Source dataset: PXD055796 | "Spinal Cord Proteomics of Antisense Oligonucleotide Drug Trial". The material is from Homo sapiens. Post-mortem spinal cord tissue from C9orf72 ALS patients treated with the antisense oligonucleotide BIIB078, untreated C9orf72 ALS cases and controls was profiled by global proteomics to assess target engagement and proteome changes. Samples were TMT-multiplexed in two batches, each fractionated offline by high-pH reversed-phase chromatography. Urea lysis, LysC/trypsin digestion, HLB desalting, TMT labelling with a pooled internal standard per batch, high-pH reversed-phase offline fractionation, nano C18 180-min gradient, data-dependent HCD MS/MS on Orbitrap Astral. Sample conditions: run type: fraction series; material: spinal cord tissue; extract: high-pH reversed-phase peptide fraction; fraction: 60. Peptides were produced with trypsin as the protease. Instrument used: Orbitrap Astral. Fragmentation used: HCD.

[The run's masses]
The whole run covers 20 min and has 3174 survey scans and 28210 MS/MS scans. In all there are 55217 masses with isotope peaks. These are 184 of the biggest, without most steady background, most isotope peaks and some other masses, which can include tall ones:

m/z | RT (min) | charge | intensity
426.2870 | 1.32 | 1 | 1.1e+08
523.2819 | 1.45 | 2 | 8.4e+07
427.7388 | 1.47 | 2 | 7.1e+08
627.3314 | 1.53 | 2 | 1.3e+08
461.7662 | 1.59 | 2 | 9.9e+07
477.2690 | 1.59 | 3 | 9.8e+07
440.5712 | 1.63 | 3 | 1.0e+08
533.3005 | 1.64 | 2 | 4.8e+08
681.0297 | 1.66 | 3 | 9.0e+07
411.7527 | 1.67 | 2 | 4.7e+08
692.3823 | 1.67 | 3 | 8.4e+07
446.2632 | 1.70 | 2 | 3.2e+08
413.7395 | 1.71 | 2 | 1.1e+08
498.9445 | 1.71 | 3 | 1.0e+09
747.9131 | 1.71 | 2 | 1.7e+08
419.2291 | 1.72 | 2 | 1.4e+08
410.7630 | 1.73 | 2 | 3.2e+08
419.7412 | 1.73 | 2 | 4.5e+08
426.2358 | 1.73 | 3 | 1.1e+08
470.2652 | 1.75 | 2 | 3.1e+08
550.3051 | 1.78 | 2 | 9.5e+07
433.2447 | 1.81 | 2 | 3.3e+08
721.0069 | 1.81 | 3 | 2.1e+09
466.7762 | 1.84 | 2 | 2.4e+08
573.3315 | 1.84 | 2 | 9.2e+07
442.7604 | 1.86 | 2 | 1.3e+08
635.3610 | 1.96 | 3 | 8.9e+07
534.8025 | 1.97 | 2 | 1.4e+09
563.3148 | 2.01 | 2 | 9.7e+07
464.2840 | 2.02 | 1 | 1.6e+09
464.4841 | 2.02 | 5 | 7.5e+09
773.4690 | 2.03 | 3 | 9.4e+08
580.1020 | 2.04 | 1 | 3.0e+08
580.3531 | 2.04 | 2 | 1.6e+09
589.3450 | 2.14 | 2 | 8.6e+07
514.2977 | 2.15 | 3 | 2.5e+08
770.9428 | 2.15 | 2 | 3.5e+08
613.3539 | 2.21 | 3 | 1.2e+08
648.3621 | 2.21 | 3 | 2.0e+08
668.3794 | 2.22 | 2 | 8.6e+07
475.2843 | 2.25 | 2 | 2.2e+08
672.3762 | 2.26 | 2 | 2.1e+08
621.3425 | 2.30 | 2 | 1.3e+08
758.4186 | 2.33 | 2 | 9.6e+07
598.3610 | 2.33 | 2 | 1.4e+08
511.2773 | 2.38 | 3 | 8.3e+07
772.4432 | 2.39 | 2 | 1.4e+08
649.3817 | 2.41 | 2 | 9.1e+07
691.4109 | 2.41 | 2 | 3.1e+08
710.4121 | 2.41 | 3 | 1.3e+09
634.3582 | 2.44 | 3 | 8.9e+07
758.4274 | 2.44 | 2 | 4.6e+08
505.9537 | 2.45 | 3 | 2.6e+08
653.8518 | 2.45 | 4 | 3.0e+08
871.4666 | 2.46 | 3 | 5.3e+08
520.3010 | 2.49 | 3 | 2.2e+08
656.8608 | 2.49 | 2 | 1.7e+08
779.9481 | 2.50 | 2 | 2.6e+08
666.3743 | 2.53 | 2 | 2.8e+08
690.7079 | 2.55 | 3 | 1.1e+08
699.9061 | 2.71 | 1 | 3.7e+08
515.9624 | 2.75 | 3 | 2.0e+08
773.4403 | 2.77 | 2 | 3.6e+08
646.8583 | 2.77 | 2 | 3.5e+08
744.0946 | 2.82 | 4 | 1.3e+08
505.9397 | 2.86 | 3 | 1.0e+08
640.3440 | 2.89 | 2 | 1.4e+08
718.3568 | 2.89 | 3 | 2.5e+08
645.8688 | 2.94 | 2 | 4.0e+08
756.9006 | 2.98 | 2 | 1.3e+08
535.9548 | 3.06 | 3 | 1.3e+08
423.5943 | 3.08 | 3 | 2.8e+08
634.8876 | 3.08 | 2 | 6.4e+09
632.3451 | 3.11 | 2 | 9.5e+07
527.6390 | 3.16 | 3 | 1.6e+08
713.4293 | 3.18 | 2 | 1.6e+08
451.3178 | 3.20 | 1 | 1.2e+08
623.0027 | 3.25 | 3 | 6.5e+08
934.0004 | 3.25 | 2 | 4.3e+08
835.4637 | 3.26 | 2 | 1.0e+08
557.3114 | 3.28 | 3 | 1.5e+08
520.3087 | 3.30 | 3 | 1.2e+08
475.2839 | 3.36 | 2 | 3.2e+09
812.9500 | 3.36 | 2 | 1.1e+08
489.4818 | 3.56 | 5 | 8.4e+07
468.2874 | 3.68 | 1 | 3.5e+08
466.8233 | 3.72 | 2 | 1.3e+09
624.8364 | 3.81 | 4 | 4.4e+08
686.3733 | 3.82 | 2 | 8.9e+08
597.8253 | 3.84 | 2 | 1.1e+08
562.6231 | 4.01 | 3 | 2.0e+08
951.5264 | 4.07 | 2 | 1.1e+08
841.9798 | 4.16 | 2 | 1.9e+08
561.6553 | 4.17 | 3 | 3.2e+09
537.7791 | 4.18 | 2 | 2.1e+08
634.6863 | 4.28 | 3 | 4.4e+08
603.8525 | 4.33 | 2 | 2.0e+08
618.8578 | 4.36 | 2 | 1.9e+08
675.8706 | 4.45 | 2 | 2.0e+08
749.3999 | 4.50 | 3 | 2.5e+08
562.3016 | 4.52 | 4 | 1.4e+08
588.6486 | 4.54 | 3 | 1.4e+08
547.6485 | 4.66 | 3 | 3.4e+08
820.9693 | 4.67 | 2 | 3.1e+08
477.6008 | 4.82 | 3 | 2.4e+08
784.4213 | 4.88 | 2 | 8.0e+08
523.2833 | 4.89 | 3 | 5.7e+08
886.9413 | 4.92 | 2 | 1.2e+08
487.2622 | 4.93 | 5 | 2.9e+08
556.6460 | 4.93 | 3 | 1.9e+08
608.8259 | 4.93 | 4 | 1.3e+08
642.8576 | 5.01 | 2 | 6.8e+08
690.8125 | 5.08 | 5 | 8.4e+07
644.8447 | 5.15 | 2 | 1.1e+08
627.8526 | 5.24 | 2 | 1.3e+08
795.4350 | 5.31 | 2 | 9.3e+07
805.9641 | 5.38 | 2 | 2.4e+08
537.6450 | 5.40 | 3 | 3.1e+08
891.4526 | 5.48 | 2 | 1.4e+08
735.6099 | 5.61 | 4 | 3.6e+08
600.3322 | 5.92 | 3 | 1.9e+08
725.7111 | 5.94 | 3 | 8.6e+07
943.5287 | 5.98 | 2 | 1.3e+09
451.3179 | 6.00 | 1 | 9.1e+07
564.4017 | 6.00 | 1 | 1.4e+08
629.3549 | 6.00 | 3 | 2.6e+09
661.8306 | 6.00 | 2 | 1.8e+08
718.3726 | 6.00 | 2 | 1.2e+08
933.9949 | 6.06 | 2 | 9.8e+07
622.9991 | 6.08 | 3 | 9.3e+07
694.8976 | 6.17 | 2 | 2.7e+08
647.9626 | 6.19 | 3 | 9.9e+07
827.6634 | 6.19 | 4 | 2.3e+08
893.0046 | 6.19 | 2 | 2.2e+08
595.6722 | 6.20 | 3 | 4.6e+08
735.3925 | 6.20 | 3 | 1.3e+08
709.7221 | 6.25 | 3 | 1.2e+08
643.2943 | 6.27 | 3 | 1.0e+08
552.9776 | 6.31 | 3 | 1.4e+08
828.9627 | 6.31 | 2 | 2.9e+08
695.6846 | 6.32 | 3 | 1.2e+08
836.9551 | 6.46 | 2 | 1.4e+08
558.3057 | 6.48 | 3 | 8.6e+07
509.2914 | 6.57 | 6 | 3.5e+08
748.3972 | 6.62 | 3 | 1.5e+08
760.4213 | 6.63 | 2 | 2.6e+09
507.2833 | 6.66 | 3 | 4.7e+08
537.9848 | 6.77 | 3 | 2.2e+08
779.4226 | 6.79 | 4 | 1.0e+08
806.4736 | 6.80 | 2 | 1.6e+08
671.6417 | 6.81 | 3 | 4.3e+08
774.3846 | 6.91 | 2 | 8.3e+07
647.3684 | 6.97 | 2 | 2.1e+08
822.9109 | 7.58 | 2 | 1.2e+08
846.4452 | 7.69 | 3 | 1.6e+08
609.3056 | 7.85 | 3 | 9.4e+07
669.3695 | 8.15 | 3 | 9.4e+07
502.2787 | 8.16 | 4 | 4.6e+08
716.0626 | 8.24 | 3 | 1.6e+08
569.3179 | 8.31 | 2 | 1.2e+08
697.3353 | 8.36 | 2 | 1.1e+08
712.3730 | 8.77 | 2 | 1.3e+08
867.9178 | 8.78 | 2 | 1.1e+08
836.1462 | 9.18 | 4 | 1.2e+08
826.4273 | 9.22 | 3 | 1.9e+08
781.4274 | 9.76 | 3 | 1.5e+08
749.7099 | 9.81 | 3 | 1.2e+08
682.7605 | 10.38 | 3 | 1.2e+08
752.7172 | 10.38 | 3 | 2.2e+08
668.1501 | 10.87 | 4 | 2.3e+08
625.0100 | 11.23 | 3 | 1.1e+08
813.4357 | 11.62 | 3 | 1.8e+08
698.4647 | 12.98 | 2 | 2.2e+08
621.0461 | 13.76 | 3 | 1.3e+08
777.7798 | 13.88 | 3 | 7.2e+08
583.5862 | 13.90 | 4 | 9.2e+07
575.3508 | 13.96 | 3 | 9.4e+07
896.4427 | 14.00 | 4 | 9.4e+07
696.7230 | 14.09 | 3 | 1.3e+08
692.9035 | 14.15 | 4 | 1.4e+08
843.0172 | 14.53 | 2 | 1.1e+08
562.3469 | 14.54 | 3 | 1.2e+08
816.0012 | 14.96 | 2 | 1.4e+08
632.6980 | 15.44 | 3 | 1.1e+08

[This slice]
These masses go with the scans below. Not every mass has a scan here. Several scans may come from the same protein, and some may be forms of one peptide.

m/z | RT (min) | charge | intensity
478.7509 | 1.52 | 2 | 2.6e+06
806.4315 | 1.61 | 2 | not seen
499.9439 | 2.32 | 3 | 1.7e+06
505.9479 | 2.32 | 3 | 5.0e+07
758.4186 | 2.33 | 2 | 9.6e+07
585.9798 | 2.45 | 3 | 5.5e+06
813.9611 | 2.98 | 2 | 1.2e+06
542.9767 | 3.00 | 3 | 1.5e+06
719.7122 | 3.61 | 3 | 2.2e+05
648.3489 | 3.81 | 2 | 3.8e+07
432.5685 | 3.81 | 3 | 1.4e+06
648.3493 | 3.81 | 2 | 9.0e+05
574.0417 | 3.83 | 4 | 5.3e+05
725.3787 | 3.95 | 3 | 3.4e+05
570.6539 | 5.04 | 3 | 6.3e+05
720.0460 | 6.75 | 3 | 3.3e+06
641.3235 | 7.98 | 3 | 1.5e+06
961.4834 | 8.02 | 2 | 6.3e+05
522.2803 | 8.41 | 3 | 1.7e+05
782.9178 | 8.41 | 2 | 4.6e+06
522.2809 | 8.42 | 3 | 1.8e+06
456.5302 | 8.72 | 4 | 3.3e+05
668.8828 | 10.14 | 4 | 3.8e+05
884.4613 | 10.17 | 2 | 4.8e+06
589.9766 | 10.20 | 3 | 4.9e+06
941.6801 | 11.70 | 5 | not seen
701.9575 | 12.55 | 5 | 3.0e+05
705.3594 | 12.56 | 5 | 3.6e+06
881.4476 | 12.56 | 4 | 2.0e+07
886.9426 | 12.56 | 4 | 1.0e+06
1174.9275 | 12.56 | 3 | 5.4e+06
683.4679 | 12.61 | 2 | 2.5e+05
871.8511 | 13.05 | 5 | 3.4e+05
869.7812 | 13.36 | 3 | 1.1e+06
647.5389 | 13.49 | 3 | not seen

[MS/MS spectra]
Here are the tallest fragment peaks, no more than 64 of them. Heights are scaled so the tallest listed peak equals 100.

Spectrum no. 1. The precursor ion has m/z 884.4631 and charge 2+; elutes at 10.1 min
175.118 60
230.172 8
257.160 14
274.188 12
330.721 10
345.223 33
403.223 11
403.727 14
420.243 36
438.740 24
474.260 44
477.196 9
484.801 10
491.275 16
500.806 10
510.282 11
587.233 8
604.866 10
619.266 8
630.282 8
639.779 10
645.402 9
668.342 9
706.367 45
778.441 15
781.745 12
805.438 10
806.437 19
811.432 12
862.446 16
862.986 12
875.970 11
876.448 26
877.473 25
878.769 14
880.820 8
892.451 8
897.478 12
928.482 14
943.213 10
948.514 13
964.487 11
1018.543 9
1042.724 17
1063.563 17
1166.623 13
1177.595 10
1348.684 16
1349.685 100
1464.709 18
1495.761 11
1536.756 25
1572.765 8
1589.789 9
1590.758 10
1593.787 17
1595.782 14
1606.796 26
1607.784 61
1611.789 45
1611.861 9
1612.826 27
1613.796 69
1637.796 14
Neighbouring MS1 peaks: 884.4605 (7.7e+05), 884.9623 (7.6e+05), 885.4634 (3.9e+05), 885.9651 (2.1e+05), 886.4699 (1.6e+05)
Possible identities:
1. (+304.21)-DATNVAAAFEEAVR (0.99)
From: Ras-related protein Rab-9A (RAB9A, P51151)
Fragment matches: y1 at 175.118, y2-NH3 at 257.160, y2 at 274.188, y3 at 345.223, b1 at 420.243, y4 at 474.260, int AFEE at 477.196, b2 at 491.275, b4 at 706.367, b5 at 805.438, y8 at 892.451, b8 at 1018.543, y13 at 1348.684, b13 at 1593.787

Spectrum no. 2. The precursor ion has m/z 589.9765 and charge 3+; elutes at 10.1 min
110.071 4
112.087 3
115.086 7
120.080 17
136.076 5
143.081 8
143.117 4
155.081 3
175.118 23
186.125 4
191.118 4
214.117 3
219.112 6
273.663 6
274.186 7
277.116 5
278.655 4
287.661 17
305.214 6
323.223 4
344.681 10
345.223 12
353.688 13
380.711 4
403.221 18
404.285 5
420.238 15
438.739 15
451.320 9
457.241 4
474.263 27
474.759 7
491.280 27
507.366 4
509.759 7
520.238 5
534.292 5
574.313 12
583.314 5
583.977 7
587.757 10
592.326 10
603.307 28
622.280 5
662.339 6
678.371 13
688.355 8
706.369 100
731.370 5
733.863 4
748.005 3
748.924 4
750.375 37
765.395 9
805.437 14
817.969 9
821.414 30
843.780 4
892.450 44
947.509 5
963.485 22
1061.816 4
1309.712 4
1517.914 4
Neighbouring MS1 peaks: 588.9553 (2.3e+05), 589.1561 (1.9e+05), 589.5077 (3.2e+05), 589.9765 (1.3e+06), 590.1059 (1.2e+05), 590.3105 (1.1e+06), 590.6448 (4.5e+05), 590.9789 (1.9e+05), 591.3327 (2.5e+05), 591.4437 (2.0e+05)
The same neutral mass as scan 1, in a different charge state and at about the same time. The peaks in common include that scan's b2, b4, b5, y1, y2, y3, y4 and y8.
Possible identities:
1. (+304.21)-DATNVAAAFEEAVR (0.99)
From: Ras-related protein Rab-9A (RAB9A, P51151)
Fragment matches: imm(R-NH3) at 112.087, int AA-CO at 115.086, imm(F) at 120.080, int AA at 143.081, y1 at 175.118, int NV-CO at 186.125, int AF-CO at 191.118, int NV at 214.117, int AF at 219.112, y2 at 274.186, int FE at 277.116, cleaved tag at 305.214, y3 at 345.223, b1 at 420.238, y4-NH3 at 457.241, y4 at 474.263, b2 at 491.280, b3-H2O at 574.313, precursor-H2O^3 at 583.977, b3 at 592.326, y5 at 603.307, a4 at 678.371, b4-H2O at 688.355, b4 at 706.369, y6 at 750.375, b5 at 805.437, y7 at 821.414, y8 at 892.450, b7 at 947.509, y9 at 963.485

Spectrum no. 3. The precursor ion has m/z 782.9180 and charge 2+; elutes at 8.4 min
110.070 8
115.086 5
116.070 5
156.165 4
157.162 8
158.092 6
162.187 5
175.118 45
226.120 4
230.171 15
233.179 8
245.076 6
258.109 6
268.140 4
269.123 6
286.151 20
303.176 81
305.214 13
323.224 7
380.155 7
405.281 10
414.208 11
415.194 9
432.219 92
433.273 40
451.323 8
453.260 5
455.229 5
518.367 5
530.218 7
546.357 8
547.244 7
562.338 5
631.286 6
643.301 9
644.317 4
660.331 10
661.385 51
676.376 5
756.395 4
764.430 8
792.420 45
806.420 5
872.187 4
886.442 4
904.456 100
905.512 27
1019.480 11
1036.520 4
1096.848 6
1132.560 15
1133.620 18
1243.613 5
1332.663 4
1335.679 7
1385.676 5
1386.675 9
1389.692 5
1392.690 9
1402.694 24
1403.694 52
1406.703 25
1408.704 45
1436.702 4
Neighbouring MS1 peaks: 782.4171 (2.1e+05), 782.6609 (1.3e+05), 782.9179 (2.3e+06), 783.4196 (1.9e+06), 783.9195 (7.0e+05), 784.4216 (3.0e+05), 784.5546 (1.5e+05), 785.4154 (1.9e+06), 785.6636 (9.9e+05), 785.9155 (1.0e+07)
Possible identities:
1. (+304.21)-QLDMILDEQR (0.99)
From: Protein ERGIC-53 (LMAN1, P49257)
Fragment matches: y1-NH3 at 158.092, y1 at 175.118, int DE at 245.076, int EQ at 258.109, y2-NH3 at 286.151, y2 at 303.176, cleaved tag at 305.214, a1 at 405.281, y3-H2O at 414.208, y3-NH3 at 415.194, y3 at 432.219, b1 at 433.273, a2 at 518.367, y4-NH3 at 530.218, b2 at 546.357, y4 at 547.244, y5-NH3 at 643.301, y5 at 660.331, b3 at 661.385, y6-NH3 at 756.395, a4 at 764.430, b4 at 792.420, y7-H2O at 886.442, y7 at 904.456, b5 at 905.512, y8 at 1019.480, y9 at 1132.560, b7 at 1133.620

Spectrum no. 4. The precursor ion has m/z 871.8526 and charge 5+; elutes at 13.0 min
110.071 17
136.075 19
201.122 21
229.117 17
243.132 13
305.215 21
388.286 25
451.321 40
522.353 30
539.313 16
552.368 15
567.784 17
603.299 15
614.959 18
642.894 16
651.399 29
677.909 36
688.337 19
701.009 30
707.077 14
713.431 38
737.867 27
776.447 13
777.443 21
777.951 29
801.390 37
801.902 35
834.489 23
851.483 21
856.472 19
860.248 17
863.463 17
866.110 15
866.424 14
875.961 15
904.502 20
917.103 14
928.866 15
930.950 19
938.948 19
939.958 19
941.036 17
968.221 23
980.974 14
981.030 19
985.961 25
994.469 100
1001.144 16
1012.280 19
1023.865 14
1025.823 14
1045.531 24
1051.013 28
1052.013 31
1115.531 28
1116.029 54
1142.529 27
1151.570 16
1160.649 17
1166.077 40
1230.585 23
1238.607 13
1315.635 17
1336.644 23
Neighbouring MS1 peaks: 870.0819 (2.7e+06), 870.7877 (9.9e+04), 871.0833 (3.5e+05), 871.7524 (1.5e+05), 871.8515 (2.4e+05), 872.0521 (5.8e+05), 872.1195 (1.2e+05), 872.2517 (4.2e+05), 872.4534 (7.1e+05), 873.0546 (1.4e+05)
Possible identities:
1. (+304.21)-SFPSYYTSHVQEEQIEVEETIEAAK(+304.21)AEEAK(+304.21) (0.90)
From: Neurofilament light polypeptide (NEFL, P07196)
Fragment matches: imm(H) at 110.071, imm(Y) at 136.075, cleaved tag at 305.215, y1 at 451.321, y2 at 522.353, b2 at 539.313, y3 at 651.399, y7^2 at 677.909, y8^2 at 713.431, y9^2 at 777.951, b11^2 at 801.390, y10^2 at 834.489, y5 at 851.483, y12-NH3^2 at 941.036, b14-NH3^2 at 985.961, b14^2 at 994.469, b15^2 at 1051.013, b16^2 at 1115.531, b16^2 M+1 at 1116.029

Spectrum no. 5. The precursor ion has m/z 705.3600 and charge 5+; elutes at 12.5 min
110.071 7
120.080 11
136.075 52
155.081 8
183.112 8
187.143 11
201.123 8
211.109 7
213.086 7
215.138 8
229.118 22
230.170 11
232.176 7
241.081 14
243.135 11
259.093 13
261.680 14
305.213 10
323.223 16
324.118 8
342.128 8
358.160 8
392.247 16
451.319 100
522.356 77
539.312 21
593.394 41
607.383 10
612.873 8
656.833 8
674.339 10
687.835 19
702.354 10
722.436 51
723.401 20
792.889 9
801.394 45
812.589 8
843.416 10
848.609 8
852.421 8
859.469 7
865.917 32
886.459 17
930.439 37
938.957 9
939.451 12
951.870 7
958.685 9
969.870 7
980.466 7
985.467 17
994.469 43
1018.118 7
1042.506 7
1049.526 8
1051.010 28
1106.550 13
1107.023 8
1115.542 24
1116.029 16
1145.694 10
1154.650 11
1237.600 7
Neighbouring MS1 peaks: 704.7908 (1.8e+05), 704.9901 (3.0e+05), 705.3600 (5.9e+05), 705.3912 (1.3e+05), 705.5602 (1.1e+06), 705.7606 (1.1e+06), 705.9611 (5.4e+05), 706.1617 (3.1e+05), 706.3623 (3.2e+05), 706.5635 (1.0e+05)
Relative to scan 4, the neutral mass is about 832.46 Da lighter. The peaks in common include that scan's b2, b11^2, b14^2, b15^2, b16^2, y1 and y2. Shifted by that mass, divided by the ion's charge: that scan's y7^2 to 261.680 (y2^2 here).
Possible identities:
1. (+304.21)-SFPSYYTSHVQEEQIEVEETIEAAK(+304.21) (0.99)
From: Neurofilament light polypeptide (NEFL, P07196)
Fragment matches: imm(H) at 110.071, imm(F) at 120.080, imm(Y) at 136.075, int TI-CO at 187.143, int EV-CO at 201.123, int EV-H2O at 211.109, int TI at 215.138, int EV at 229.118, int EE-H2O at 241.081, int IE at 243.135, int EE at 259.093, y2^2 at 261.680, cleaved tag at 305.213, int EVE at 358.160, b1 at 392.247, y1 at 451.319, y2 at 522.356, b2 at 539.312, y3 at 593.394, b9^2 at 687.835, y4 at 722.436, b4 at 723.401, b11-NH3^2 at 792.889, b11^2 at 801.394, b12^2 at 865.917, b5 at 886.459, b13^2 at 930.439, b14-H2O^2 at 985.467, b14^2 at 994.469, b15-NH3^2 at 1042.506, b6 at 1049.526, b15^2 at 1051.010, b16-NH3^2 at 1107.023, b16^2 at 1115.542, b8 at 1237.600

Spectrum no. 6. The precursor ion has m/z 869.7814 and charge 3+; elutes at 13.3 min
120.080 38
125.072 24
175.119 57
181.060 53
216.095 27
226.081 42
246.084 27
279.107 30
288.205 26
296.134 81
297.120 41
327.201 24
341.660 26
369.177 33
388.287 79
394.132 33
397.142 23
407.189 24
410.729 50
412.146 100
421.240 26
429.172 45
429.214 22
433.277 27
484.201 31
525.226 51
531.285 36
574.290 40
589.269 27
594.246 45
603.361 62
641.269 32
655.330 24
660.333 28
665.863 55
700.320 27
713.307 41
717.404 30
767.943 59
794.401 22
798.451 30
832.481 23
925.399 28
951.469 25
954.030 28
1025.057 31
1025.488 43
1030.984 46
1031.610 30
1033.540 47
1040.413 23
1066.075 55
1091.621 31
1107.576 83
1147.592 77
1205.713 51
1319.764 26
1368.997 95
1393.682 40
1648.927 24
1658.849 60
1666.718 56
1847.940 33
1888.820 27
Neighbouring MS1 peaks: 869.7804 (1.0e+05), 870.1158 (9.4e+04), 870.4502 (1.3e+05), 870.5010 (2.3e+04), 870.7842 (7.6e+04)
Possible identities:
1. QNADISAMQDTINK(+304.21)LENELR (0.99)
From: Neurofilament light polypeptide (NEFL, P07196)
Fragment matches: y1 at 175.119, b2-NH3 at 226.081, y2 at 288.205, b3-H2O at 296.134, b3-NH3 at 297.120, b4-NH3 at 412.146, b4 at 429.172, b5-NH3 at 525.226, y4 at 531.285, y7^2 at 603.361, y5 at 660.333, b7 at 700.320, y15^2 at 1033.540, y17^2 at 1147.592, y7 at 1205.713, y8 at 1319.764, y11 at 1648.927

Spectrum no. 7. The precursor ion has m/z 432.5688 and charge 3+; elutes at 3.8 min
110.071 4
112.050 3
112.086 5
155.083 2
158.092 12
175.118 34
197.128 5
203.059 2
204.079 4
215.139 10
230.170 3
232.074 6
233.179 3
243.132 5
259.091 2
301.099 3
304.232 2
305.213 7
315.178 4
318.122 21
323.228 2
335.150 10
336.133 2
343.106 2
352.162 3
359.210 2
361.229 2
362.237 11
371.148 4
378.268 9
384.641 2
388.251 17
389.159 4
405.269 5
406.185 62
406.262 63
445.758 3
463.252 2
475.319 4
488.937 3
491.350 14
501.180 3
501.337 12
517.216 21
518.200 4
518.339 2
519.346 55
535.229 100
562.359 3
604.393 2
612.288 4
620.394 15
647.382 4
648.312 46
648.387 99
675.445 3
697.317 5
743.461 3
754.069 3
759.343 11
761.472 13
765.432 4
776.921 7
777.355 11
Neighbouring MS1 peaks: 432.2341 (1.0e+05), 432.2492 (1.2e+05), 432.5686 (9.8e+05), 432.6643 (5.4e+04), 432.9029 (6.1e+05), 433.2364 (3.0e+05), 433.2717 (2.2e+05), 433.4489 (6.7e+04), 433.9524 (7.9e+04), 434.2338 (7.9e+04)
Possible identities:
1. (+304.21)-TLEIEAC(+57.02)R (0.99)
From: Neurofilament light polypeptide (NEFL, P07196)
Fragment matches: imm(R-NH3) at 112.086, y1-NH3 at 158.092, y1 at 175.118, int AC(+57.02)-CO at 204.079, int LE-CO at 215.139, int AC(+57.02) at 232.074, int LE at 243.132, cleaved tag at 305.213, y2-NH3 at 318.122, y2 at 335.150, a1 at 378.268, y3-NH3 at 389.159, y3 at 406.185, b1 at 406.262, a2 at 491.350, b2-H2O at 501.337, y4-H2O at 517.216, y4-NH3 at 518.200, b2 at 519.346, y4 at 535.229, a3 at 620.394, y5 at 648.312, b3 at 648.387, b4-H2O at 743.461, y6-H2O at 759.343, b4 at 761.472, y6 at 777.355

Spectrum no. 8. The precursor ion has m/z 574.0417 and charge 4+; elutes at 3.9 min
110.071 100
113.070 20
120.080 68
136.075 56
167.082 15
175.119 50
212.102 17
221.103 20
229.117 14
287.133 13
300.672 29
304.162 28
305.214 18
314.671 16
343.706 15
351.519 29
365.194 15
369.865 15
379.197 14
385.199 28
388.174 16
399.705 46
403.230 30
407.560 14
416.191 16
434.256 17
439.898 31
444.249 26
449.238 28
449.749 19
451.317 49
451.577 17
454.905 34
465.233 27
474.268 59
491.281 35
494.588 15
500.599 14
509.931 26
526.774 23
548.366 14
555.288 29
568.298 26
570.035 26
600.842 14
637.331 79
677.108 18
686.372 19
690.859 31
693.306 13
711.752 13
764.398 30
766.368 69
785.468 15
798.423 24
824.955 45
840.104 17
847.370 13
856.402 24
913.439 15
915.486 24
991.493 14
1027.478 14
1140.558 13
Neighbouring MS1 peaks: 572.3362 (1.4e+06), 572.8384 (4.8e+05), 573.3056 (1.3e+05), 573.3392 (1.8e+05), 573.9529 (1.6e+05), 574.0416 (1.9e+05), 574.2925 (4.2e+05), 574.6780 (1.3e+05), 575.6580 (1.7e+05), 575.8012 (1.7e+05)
Possible identities:
1. (+304.21)-EGHTSVHTLNFEYAVER (0.99)
From: Mitochondrial inner membrane m-AAA protease component paraplegin (SPG7, Q9UQ90)
Fragment matches: imm(H) at 110.071, imm(F) at 120.080, imm(Y) at 136.075, y1 at 175.119, int VE at 229.117, y2-NH3 at 287.133, y2 at 304.162, cleaved tag at 305.214, b3^2 at 314.671, b7^3 at 351.519, b4^2 at 365.194, b8^3 at 385.199, b5-H2O^2 at 399.705, y3 at 403.230, b1 at 434.256, b6-H2O^2 at 449.238, y4 at 474.268, b2 at 491.281, b11^3 at 509.931, b7^2 at 526.774, b8-H2O^2 at 568.298, y5 at 637.331, b10^2 at 690.859, b11^2 at 764.398, y6 at 766.368, y7 at 913.439, b6 at 915.486, y8 at 1027.478, y9 at 1140.558

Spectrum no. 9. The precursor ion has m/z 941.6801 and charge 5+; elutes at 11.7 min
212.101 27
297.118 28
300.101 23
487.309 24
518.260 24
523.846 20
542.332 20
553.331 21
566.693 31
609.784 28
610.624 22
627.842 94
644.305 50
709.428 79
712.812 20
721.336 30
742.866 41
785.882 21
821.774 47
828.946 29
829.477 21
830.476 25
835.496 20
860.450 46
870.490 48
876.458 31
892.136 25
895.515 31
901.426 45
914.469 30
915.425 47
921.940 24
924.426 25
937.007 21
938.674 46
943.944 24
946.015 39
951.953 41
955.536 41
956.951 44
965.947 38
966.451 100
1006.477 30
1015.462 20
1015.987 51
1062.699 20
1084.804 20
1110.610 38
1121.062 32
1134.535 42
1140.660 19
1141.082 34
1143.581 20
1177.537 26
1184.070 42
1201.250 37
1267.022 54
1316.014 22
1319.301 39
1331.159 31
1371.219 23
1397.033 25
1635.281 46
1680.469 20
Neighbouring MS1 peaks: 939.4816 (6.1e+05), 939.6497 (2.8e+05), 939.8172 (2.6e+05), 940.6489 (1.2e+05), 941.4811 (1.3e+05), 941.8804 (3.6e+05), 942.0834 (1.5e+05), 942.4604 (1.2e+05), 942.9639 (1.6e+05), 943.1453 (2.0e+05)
Possible identities:
1. (+304.21)-GDEDTK(+304.21)DDSEETVPNPFSQLTDQELEEYK(+304.21)K(+304.21) with an M+1 precursor (0.90)
From: Beta-adducin (ADD2, P35612)
Fragment matches: y3^2 at 523.846, b6^2 at 627.842, y6^2 at 709.428, b4 at 721.336, b8^2 at 742.866, y15^3 at 821.774, y8-NH3^2 at 829.477, y17^3 at 892.136, b11^2 at 915.425, y10-H2O^2 at 937.007, y10^2 at 946.015, b12-H2O^2 at 956.951, b12^2 at 965.947, b12^2 M+1 at 966.451, b13-H2O^2 at 1006.477

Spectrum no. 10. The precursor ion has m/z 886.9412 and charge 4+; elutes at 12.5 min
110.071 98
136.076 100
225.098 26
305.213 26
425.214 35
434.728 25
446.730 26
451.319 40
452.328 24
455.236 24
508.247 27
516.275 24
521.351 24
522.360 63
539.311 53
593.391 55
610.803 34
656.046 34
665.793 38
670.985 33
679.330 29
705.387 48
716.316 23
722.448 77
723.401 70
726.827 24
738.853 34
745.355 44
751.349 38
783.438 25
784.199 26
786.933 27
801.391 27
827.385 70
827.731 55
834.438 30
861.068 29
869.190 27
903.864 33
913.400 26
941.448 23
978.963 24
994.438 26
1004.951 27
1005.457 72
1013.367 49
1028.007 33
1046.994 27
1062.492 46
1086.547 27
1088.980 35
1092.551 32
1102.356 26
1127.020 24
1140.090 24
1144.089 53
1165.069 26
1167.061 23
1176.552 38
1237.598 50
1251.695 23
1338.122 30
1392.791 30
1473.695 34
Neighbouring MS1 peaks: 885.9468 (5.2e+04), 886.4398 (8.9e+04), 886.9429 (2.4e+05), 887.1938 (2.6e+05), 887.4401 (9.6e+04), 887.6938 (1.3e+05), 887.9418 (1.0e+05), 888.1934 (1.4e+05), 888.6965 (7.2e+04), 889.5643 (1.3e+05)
Possible identities:
1. (+304.21)-SFPSYYTSHVQEEQIEVEETIEAAK(+304.21) with a sodium ion in place of a proton (+21.982 Da); the site is not settled (0.40)
From: Neurofilament light polypeptide (NEFL, P07196), if the peptide is right
Fragment matches: imm(H) at 110.071, imm(Y) at 136.076, cleaved tag at 305.213, int TSHV at 425.214, y1 at 451.319, y2 at 522.360, b2 at 539.311, y3 at 593.391, b4-H2O at 705.387, y4 at 722.448, b4 at 723.401, b11^2 at 801.391, b13^2 at 941.448, b14^2 at 1005.457, y15-NH3^2 at 1028.007, b17-H2O^2 at 1167.061, b8 at 1237.598

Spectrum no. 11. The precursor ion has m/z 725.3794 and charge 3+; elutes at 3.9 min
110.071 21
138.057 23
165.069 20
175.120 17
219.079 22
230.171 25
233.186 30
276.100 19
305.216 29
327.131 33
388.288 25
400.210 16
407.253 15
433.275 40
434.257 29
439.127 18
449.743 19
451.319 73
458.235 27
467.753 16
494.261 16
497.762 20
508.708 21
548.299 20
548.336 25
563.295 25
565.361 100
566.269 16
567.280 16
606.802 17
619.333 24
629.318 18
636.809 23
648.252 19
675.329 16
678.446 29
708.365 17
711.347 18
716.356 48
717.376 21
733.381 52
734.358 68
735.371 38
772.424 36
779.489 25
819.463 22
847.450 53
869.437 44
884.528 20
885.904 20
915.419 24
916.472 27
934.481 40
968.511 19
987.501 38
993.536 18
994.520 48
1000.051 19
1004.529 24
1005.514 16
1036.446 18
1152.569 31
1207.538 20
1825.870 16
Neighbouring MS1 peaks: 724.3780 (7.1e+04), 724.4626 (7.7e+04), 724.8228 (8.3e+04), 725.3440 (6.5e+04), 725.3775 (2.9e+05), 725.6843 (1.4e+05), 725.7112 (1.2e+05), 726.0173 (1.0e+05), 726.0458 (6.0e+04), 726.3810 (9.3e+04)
Possible identities:
1. (+304.21)-QN(+0.98)ADISAM(+15.99)QDTINK(+304.21) (0.55)
2. (+304.21)-Q(+0.98)NADISAM(+15.99)QDTINK(+304.21) (0.45)
From: Neurofilament light polypeptide (NEFL, P07196)
Fragment matches (first sequence): cleaved tag at 305.216, b1 at 433.275, y1 at 451.319, b2 at 548.299, y2-NH3 at 548.336, y2 at 565.361, b3 at 619.333, y3 at 678.446, b4-H2O at 716.356, b4 at 734.358, y4 at 779.489, b5 at 847.450, b6-H2O at 916.472, b6 at 934.481, b7-H2O at 987.501, b7 at 1005.514, b8 at 1152.569

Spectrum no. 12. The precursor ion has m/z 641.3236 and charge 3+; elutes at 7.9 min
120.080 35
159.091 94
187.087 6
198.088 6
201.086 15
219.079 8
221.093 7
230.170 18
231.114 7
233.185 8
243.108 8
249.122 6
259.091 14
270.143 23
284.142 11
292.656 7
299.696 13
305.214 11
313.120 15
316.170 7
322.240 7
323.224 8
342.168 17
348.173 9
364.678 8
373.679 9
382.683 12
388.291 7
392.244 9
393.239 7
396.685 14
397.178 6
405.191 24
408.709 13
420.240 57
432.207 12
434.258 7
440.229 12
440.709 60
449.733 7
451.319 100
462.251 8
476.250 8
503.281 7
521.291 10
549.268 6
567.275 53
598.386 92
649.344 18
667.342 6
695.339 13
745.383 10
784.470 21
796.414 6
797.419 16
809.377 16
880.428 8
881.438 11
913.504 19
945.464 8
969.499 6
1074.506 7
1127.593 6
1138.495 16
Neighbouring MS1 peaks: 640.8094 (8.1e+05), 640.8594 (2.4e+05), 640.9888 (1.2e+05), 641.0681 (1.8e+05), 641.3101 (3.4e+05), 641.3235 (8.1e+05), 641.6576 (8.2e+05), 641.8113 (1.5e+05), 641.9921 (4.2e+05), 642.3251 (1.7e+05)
Possible identities:
1. (+304.21)-N(+0.98)M(+15.99)QNAEEWFK(+304.21) (0.99)
From: Neurofilament light polypeptide (NEFL, P07196)
Fragment matches: imm(F) at 120.080, imm(W) at 159.091, int AE at 201.086, int QN at 243.108, int EE at 259.091, y2^2 at 299.696, cleaved tag at 305.214, a1 at 392.244, b1 at 420.240, y1 at 451.319, b2-CH4SO at 503.281, b2-H2O at 549.268, b2 at 567.275, y2 at 598.386, a3 at 667.342, b3 at 695.339, b4-CH4SO at 745.383, y3 at 784.470, b4 at 809.377, y4 at 913.504, b6-CH4SO at 945.464, b7-CH4SO at 1074.506, b7 at 1138.495

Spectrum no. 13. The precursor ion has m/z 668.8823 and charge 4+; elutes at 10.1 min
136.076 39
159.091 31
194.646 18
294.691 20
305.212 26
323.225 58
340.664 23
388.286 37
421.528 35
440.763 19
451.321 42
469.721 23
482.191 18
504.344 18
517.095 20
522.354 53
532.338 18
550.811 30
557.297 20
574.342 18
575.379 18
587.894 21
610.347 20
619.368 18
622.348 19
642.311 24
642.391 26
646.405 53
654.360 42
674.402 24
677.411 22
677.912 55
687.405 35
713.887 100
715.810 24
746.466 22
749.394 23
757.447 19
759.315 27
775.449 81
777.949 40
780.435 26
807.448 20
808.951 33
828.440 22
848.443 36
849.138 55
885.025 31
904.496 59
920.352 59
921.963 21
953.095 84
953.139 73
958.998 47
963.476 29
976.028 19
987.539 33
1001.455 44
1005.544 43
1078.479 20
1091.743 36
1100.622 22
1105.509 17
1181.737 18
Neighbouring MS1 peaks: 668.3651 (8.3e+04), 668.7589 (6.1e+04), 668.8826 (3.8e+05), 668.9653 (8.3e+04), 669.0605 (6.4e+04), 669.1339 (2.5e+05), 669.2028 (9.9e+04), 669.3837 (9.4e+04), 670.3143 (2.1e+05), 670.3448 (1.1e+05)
Against scan 4, the neutral mass is about 1682.73 Da lighter. Recurring here: scan 4's y1, y2, y7^2 and y9^2.
Possible identities:
1. (+304.21)-IEVEETIEAAK(+304.21)AEEAK(+304.21) (0.99)
From: Neurofilament light polypeptide (NEFL, P07196)
Fragment matches: cleaved tag at 305.212, y1 at 451.321, y2-H2O at 504.344, y2 at 522.354, int AAK(+304.21) at 575.379, y6^2 at 642.391, b3 at 646.405, y7^2 at 677.912, b4-H2O at 757.447, b4 at 775.449, y9^2 at 777.949, y4 at 780.435, y11^2 at 885.025, b5 at 904.496, b6-H2O at 987.539, b6 at 1005.544, b7-H2O at 1100.622

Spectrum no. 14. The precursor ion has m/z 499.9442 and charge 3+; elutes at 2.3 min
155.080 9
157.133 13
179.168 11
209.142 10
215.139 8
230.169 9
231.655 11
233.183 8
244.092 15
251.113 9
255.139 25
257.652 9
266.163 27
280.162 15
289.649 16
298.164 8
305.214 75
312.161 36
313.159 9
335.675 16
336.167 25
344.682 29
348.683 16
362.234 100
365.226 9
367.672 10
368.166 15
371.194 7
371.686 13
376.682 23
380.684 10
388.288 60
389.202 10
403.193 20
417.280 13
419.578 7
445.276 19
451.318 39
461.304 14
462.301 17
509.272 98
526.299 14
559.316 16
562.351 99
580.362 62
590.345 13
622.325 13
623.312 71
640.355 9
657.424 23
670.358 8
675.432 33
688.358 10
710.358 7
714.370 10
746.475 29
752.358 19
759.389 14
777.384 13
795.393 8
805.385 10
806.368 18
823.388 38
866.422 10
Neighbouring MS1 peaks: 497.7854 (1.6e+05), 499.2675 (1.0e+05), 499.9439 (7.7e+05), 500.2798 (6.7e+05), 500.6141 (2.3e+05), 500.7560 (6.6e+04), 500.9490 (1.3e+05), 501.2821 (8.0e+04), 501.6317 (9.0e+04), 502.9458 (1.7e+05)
Possible identities:
1. (+304.21)-GM(+15.99)NEALE(-18.01)K(+304.21) (0.60)
From: Neurofilament light polypeptide (NEFL, P07196), if the peptide is right
Fragment matches: int NE at 244.092, cleaved tag at 305.214, b1 at 362.234, y4-NH3^2 at 365.226, y1 at 451.318, b2 at 509.272, b3-CH4SO at 559.316, y2 at 562.351, b3 at 623.312, y3-H2O at 657.424, y3 at 675.432, b4-CH4SO at 688.358, y4 at 746.475, b4 at 752.358, b5-CH4SO at 759.389, a5 at 795.393, b5-H2O at 805.385, b5-NH3 at 806.368, b5 at 823.388

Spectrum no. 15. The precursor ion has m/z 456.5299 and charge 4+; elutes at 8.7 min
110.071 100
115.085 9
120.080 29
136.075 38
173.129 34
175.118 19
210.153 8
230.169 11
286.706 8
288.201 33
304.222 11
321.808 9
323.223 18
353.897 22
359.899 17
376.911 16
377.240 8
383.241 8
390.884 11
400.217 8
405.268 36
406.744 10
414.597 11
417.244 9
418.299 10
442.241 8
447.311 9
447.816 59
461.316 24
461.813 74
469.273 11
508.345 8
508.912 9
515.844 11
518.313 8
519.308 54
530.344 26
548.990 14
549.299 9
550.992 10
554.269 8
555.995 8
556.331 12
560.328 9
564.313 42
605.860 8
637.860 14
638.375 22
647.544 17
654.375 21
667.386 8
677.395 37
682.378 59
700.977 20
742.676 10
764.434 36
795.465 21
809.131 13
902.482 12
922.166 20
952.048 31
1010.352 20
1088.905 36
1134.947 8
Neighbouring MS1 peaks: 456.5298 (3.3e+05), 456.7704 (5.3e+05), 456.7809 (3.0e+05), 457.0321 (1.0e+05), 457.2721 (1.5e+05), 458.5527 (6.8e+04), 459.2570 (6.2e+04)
Possible identities: no peptide assigned

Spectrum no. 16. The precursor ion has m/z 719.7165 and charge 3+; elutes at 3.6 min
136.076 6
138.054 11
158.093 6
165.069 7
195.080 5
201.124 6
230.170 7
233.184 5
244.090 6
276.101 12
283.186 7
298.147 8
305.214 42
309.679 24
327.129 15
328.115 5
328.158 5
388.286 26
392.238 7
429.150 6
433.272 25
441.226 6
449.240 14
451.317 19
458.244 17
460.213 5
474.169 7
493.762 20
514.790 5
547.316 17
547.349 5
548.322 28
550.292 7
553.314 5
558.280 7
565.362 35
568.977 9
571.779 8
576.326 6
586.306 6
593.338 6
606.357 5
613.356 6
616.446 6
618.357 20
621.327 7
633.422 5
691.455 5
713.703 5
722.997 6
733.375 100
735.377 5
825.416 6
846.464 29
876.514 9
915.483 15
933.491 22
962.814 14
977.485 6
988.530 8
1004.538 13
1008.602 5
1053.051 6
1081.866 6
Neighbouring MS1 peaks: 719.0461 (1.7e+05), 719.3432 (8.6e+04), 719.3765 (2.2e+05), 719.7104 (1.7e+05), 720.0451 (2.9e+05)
Possible identities:
1. (+304.21)-QNADISAMQDTINK(+304.21) (0.99)
From: Neurofilament light polypeptide (NEFL, P07196)
Fragment matches: int IS at 201.124, int QD at 244.090, y2^2 at 283.186, cleaved tag at 305.214, b1 at 433.272, y1 at 451.317, b2 at 547.316, y2-H2O at 547.349, y2 at 565.362, b3 at 618.357, precursor-H2O^3 at 713.703, b4 at 733.375, b5 at 846.464, y5-H2O at 876.514, b6-H2O at 915.483, b6 at 933.491, b7 at 1004.538

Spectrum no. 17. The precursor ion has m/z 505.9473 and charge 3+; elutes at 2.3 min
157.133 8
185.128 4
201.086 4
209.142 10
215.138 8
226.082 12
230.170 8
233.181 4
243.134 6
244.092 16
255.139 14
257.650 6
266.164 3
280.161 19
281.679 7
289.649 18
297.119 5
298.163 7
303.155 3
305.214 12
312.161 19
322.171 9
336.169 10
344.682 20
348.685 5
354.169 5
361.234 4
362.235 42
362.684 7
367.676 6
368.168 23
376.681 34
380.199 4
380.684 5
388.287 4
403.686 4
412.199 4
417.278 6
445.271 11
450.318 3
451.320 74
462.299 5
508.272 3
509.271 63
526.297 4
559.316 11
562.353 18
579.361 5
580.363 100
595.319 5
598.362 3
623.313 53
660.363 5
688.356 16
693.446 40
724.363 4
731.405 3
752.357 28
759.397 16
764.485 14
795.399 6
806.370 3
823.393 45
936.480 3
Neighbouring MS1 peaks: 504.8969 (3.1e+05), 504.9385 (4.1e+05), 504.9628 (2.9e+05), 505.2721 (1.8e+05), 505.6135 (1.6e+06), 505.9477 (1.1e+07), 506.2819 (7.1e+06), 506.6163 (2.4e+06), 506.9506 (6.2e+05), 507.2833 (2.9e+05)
Possible identities:
1. (+304.21)-GM(+15.99)NEALEK(+304.21) (0.99)
From: Neurofilament light polypeptide (NEFL, P07196)
Fragment matches: int AL-CO at 157.133, int AL at 185.128, int EA at 201.086, int LE-CO at 215.138, int NE-H2O at 226.082, int LE at 243.134, int NE at 244.092, y2-H2O^2 at 281.679, cleaved tag at 305.214, b1 at 362.235, b2-CH4SO at 445.271, y1 at 451.320, b2 at 509.271, b3-CH4SO at 559.316, y2-H2O at 562.353, y2 at 580.363, a3 at 595.319, b3 at 623.313, b4-CH4SO at 688.356, y3 at 693.446, a4 at 724.363, b4 at 752.357, b5-CH4SO at 759.397, y4 at 764.485, a5 at 795.399, b5-NH3 at 806.370, b5 at 823.393, b6 at 936.480

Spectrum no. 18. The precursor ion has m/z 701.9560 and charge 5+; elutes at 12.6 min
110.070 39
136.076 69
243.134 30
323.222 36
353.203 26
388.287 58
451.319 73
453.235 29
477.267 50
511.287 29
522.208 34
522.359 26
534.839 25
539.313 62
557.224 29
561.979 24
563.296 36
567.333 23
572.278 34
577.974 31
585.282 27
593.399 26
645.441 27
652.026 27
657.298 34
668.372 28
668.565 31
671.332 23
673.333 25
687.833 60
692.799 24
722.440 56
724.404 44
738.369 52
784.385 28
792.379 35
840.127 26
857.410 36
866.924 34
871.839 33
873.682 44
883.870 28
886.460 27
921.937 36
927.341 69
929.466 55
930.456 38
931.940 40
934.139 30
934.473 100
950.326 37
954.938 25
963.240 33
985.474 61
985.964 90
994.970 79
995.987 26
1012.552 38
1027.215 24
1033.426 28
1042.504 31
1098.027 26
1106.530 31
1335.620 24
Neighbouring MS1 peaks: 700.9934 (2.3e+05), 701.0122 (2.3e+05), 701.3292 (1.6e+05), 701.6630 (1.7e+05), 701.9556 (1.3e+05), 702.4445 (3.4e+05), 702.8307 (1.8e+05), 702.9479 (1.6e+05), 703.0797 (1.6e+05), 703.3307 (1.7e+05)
Possible identities:
1. (+304.21)-SFPSYYTSHVQ(-17.03)EEQIEVEETIEAAK(+304.21) (0.35)
From: Neurofilament light polypeptide (NEFL, P07196), if the peptide is right
Fragment matches: imm(H) at 110.070, imm(Y) at 136.076, y4-NH3^2 at 353.203, y1 at 451.319, y2 at 522.359, b2 at 539.313, y3 at 593.399, b9^2 at 687.833, y4 at 722.440, b11-NH3^2 at 784.385, b12^2 at 857.410, b5 at 886.460, b13^2 at 921.937, b14^2 at 985.964, b15^2 at 1042.504, b16-H2O^2 at 1098.027

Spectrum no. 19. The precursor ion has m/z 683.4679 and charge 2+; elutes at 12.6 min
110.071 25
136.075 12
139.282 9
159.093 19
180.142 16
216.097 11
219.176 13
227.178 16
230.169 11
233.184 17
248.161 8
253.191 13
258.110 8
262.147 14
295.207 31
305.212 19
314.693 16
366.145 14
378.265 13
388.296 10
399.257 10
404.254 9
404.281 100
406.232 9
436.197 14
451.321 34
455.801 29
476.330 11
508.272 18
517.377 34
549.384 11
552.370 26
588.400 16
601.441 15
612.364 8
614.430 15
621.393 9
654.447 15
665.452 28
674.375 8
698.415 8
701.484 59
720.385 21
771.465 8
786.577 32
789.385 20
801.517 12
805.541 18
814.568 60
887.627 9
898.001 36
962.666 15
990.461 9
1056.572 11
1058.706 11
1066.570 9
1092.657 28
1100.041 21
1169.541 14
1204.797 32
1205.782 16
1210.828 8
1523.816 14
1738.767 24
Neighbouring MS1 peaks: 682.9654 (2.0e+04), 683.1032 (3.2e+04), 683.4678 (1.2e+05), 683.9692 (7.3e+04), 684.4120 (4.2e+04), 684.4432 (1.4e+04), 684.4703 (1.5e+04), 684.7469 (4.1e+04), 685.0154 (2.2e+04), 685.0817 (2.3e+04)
Possible identities:
1. (+304.21)-VLALLTK(+304.21) (0.70)
From: Neurobeachin-like protein 2 (NBEAL2, Q6ZNJ1), if the peptide is right
Fragment matches: cleaved tag at 305.212, int ALLT at 399.257, b1 at 404.281, y1 at 451.321, b2 at 517.377, y2 at 552.370, b3 at 588.400, y3 at 665.452, b4 at 701.484, a5 at 786.577, b5 at 814.568, y6 at 962.666

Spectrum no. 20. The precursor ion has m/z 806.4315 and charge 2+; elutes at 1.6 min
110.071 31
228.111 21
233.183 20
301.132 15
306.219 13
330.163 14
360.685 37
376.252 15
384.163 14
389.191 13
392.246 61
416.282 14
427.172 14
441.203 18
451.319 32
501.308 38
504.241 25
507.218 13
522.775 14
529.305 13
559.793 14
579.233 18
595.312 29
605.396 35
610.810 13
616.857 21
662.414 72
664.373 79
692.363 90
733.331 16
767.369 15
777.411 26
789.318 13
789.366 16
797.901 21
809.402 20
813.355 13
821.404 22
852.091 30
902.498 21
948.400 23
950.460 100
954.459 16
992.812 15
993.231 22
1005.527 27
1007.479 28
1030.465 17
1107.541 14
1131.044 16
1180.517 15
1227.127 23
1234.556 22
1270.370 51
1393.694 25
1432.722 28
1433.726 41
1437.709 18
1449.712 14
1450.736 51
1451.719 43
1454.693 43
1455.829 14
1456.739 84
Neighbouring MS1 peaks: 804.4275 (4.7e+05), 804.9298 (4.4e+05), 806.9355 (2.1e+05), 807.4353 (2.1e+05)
Possible identities:
1. (+304.21)-SHYEEGPGK(+304.21) (0.99)
From: Cytochrome c oxidase subunit 7C, mitochondrial (COX7C, P15954)
Fragment matches: imm(H) at 110.071, b1 at 392.246, y1 at 451.319, a2 at 501.308, b6^2 at 504.241, b2 at 529.305, y3 at 605.396, y8^2 at 610.810, y4 at 662.414, a3 at 664.373, b3 at 692.363, b4 at 821.404, y6-H2O at 902.498, b5 at 950.460, b6 at 1007.479

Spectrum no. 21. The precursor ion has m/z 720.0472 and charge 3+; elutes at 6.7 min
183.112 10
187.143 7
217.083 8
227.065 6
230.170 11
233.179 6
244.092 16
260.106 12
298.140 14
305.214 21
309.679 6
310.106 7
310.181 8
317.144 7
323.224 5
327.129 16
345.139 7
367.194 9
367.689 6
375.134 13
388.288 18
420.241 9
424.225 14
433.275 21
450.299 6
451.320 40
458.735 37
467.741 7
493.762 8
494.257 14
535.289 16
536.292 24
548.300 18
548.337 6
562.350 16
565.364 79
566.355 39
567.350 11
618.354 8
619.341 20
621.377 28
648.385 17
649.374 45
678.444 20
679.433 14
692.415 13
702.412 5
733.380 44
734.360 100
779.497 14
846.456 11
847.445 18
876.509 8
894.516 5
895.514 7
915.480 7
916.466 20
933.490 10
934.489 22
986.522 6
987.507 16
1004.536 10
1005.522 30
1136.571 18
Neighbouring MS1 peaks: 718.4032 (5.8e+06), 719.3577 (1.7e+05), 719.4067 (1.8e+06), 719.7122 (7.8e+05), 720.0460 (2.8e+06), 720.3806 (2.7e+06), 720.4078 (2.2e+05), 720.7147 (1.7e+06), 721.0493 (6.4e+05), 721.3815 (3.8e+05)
Against scan 16, the neutral mass is about 0.99 Da heavier. Shared peaks include that scan's b1, y1 and y2. Shifted by that mass: scan 16's b2 to 548.300, b3 to 619.341, b4 to 734.360, b5 to 847.445, b6 to 934.489.
Possible identities:
1. (+304.21)-QN(+0.98)ADISAMQDTINK(+304.21) (0.95)
From: Neurofilament light polypeptide (NEFL, P07196)
Fragment matches: int DT at 217.083, int QD at 244.092, int MQ at 260.106, cleaved tag at 305.214, int QDT-H2O at 327.129, int QDT at 345.139, int MQD at 375.134, b1 at 433.275, y1 at 451.320, b2 at 548.300, y2-NH3 at 548.337, y2 at 565.364, b3 at 619.341, y3 at 678.444, b4 at 734.360, y4 at 779.497, b5 at 847.445, y5-H2O at 876.509, y5 at 894.516, b6-H2O at 916.466, b6 at 934.489, b7-H2O at 987.507, b7 at 1005.522, b8 at 1136.571

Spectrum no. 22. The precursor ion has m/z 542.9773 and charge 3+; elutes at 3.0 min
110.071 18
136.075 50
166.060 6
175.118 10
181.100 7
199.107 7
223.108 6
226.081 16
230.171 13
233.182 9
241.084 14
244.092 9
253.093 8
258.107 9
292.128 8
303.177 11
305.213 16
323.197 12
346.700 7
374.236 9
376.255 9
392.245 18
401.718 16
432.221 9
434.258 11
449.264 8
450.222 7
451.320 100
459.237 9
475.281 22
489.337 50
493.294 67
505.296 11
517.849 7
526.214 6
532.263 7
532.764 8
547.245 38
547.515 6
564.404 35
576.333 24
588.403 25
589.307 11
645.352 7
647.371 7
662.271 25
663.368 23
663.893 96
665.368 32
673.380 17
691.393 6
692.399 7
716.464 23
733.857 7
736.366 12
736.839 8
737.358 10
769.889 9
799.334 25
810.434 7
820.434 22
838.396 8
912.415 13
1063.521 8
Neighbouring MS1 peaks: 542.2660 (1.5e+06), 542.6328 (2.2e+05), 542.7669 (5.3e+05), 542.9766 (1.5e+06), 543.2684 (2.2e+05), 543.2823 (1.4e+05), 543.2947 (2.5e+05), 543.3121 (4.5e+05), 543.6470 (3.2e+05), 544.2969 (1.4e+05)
Possible identities:
1. (+304.21)-STPTENELK(+304.21) (0.99)
From: Trafficking protein particle complex subunit 2-like protein (TRAPPC2L, Q9UL33)
Fragment matches: cleaved tag at 305.213, b1 at 392.245, y1 at 451.320, b2-H2O at 475.281, b2 at 493.294, y2 at 564.404, b4-H2O at 673.380, b4 at 691.393, b5 at 820.434, b7 at 1063.521

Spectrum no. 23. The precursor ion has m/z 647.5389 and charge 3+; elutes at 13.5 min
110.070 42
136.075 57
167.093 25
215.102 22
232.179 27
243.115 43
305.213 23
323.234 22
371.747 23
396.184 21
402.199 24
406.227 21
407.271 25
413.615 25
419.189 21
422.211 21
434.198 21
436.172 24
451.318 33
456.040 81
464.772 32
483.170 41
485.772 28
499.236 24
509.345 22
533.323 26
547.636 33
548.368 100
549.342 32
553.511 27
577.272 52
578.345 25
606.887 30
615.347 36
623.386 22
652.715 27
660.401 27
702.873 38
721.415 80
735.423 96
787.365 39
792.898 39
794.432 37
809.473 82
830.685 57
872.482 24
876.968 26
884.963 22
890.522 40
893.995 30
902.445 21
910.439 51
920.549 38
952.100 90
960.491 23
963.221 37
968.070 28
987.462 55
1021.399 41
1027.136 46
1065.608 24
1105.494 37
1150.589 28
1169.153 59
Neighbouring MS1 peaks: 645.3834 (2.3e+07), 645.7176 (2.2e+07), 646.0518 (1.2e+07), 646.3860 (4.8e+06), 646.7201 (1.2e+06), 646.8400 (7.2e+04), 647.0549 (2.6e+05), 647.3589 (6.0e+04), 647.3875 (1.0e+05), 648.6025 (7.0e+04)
Possible identities: no confident match

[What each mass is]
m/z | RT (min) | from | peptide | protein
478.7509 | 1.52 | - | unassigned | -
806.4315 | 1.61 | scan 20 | (+304.21)-SHYEEGPGK(+304.21) | COX7C
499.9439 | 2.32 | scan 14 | (+304.21)-GM(+15.99)NEALE(-18.01)K(+304.21) (uncertain) | NEFL, if the peptide is right
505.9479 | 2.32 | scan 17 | (+304.21)-GM(+15.99)NEALEK(+304.21) | NEFL
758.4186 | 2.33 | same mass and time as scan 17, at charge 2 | (+304.21)-GM(+15.99)NEALEK(+304.21) | NEFL
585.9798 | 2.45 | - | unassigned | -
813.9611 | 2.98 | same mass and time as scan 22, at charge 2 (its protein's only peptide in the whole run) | (+304.21)-STPTENELK(+304.21) | TRAPPC2L (rests on one peptide)
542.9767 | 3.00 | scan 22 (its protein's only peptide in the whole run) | (+304.21)-STPTENELK(+304.21) | TRAPPC2L (rests on one peptide)
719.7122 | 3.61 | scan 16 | (+304.21)-QNADISAMQDTINK(+304.21) | NEFL
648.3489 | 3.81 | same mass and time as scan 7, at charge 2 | (+304.21)-TLEIEAC(+57.02)R | NEFL
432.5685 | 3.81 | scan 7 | (+304.21)-TLEIEAC(+57.02)R | NEFL
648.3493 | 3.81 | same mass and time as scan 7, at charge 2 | (+304.21)-TLEIEAC(+57.02)R | NEFL
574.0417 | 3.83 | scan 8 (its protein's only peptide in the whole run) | (+304.21)-EGHTSVHTLNFEYAVER | SPG7 (rests on one peptide)
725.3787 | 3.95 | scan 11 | (+304.21)-QN(+0.98)ADISAM(+15.99)QDTINK(+304.21) (site uncertain) | NEFL
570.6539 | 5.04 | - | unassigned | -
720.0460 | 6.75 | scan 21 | (+304.21)-QN(+0.98)ADISAMQDTINK(+304.21) | NEFL
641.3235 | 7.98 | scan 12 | (+304.21)-N(+0.98)M(+15.99)QNAEEWFK(+304.21) | NEFL
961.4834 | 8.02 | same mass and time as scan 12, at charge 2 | (+304.21)-N(+0.98)M(+15.99)QNAEEWFK(+304.21) | NEFL
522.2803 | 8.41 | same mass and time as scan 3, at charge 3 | (+304.21)-QLDMILDEQR | LMAN1
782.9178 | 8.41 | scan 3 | (+304.21)-QLDMILDEQR | LMAN1
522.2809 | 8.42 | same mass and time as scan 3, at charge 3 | (+304.21)-QLDMILDEQR | LMAN1
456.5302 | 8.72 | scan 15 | unassigned | -
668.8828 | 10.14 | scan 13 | (+304.21)-IEVEETIEAAK(+304.21)AEEAK(+304.21) | NEFL
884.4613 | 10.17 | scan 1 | (+304.21)-DATNVAAAFEEAVR | RAB9A
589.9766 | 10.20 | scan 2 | (+304.21)-DATNVAAAFEEAVR | RAB9A
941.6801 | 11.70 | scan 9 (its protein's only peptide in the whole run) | (+304.21)-GDEDTK(+304.21)DDSEETVPNPFSQLTDQELEEYK(+304.21)K(+304.21) with an M+1 precursor | ADD2 (rests on one peptide)
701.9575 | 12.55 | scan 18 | (+304.21)-SFPSYYTSHVQ(-17.03)EEQIEVEETIEAAK(+304.21) (only a guess) | NEFL, if the peptide is right
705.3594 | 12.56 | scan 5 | (+304.21)-SFPSYYTSHVQEEQIEVEETIEAAK(+304.21) | NEFL
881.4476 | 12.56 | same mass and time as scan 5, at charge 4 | (+304.21)-SFPSYYTSHVQEEQIEVEETIEAAK(+304.21) | NEFL
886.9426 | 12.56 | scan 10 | (+304.21)-SFPSYYTSHVQEEQIEVEETIEAAK(+304.21), carrying a sodium ion in place of a proton (+21.982 Da) at an undetermined site (only a guess) | NEFL, if the peptide is right
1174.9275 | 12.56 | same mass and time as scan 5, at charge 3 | (+304.21)-SFPSYYTSHVQEEQIEVEETIEAAK(+304.21) | NEFL
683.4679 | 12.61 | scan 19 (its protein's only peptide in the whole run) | (+304.21)-VLALLTK(+304.21) (uncertain) | NBEAL2, if the peptide is right (rests on one peptide)
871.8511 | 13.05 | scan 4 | (+304.21)-SFPSYYTSHVQEEQIEVEETIEAAK(+304.21)AEEAK(+304.21) | NEFL
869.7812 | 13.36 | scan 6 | QNADISAMQDTINK(+304.21)LENELR | NEFL
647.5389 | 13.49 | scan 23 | unassigned | -

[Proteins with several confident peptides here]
- Scans 4, 5, 6, 7, 11, 12, 13, 16, 17 and 21: 8 peptides of Neurofilament light polypeptide (NEFL, P07196). These scans cover residues 272-281, 316-331, 340-359 and 438-467 of its 543 residues. Scans 10, 14 and 18 may belong here too.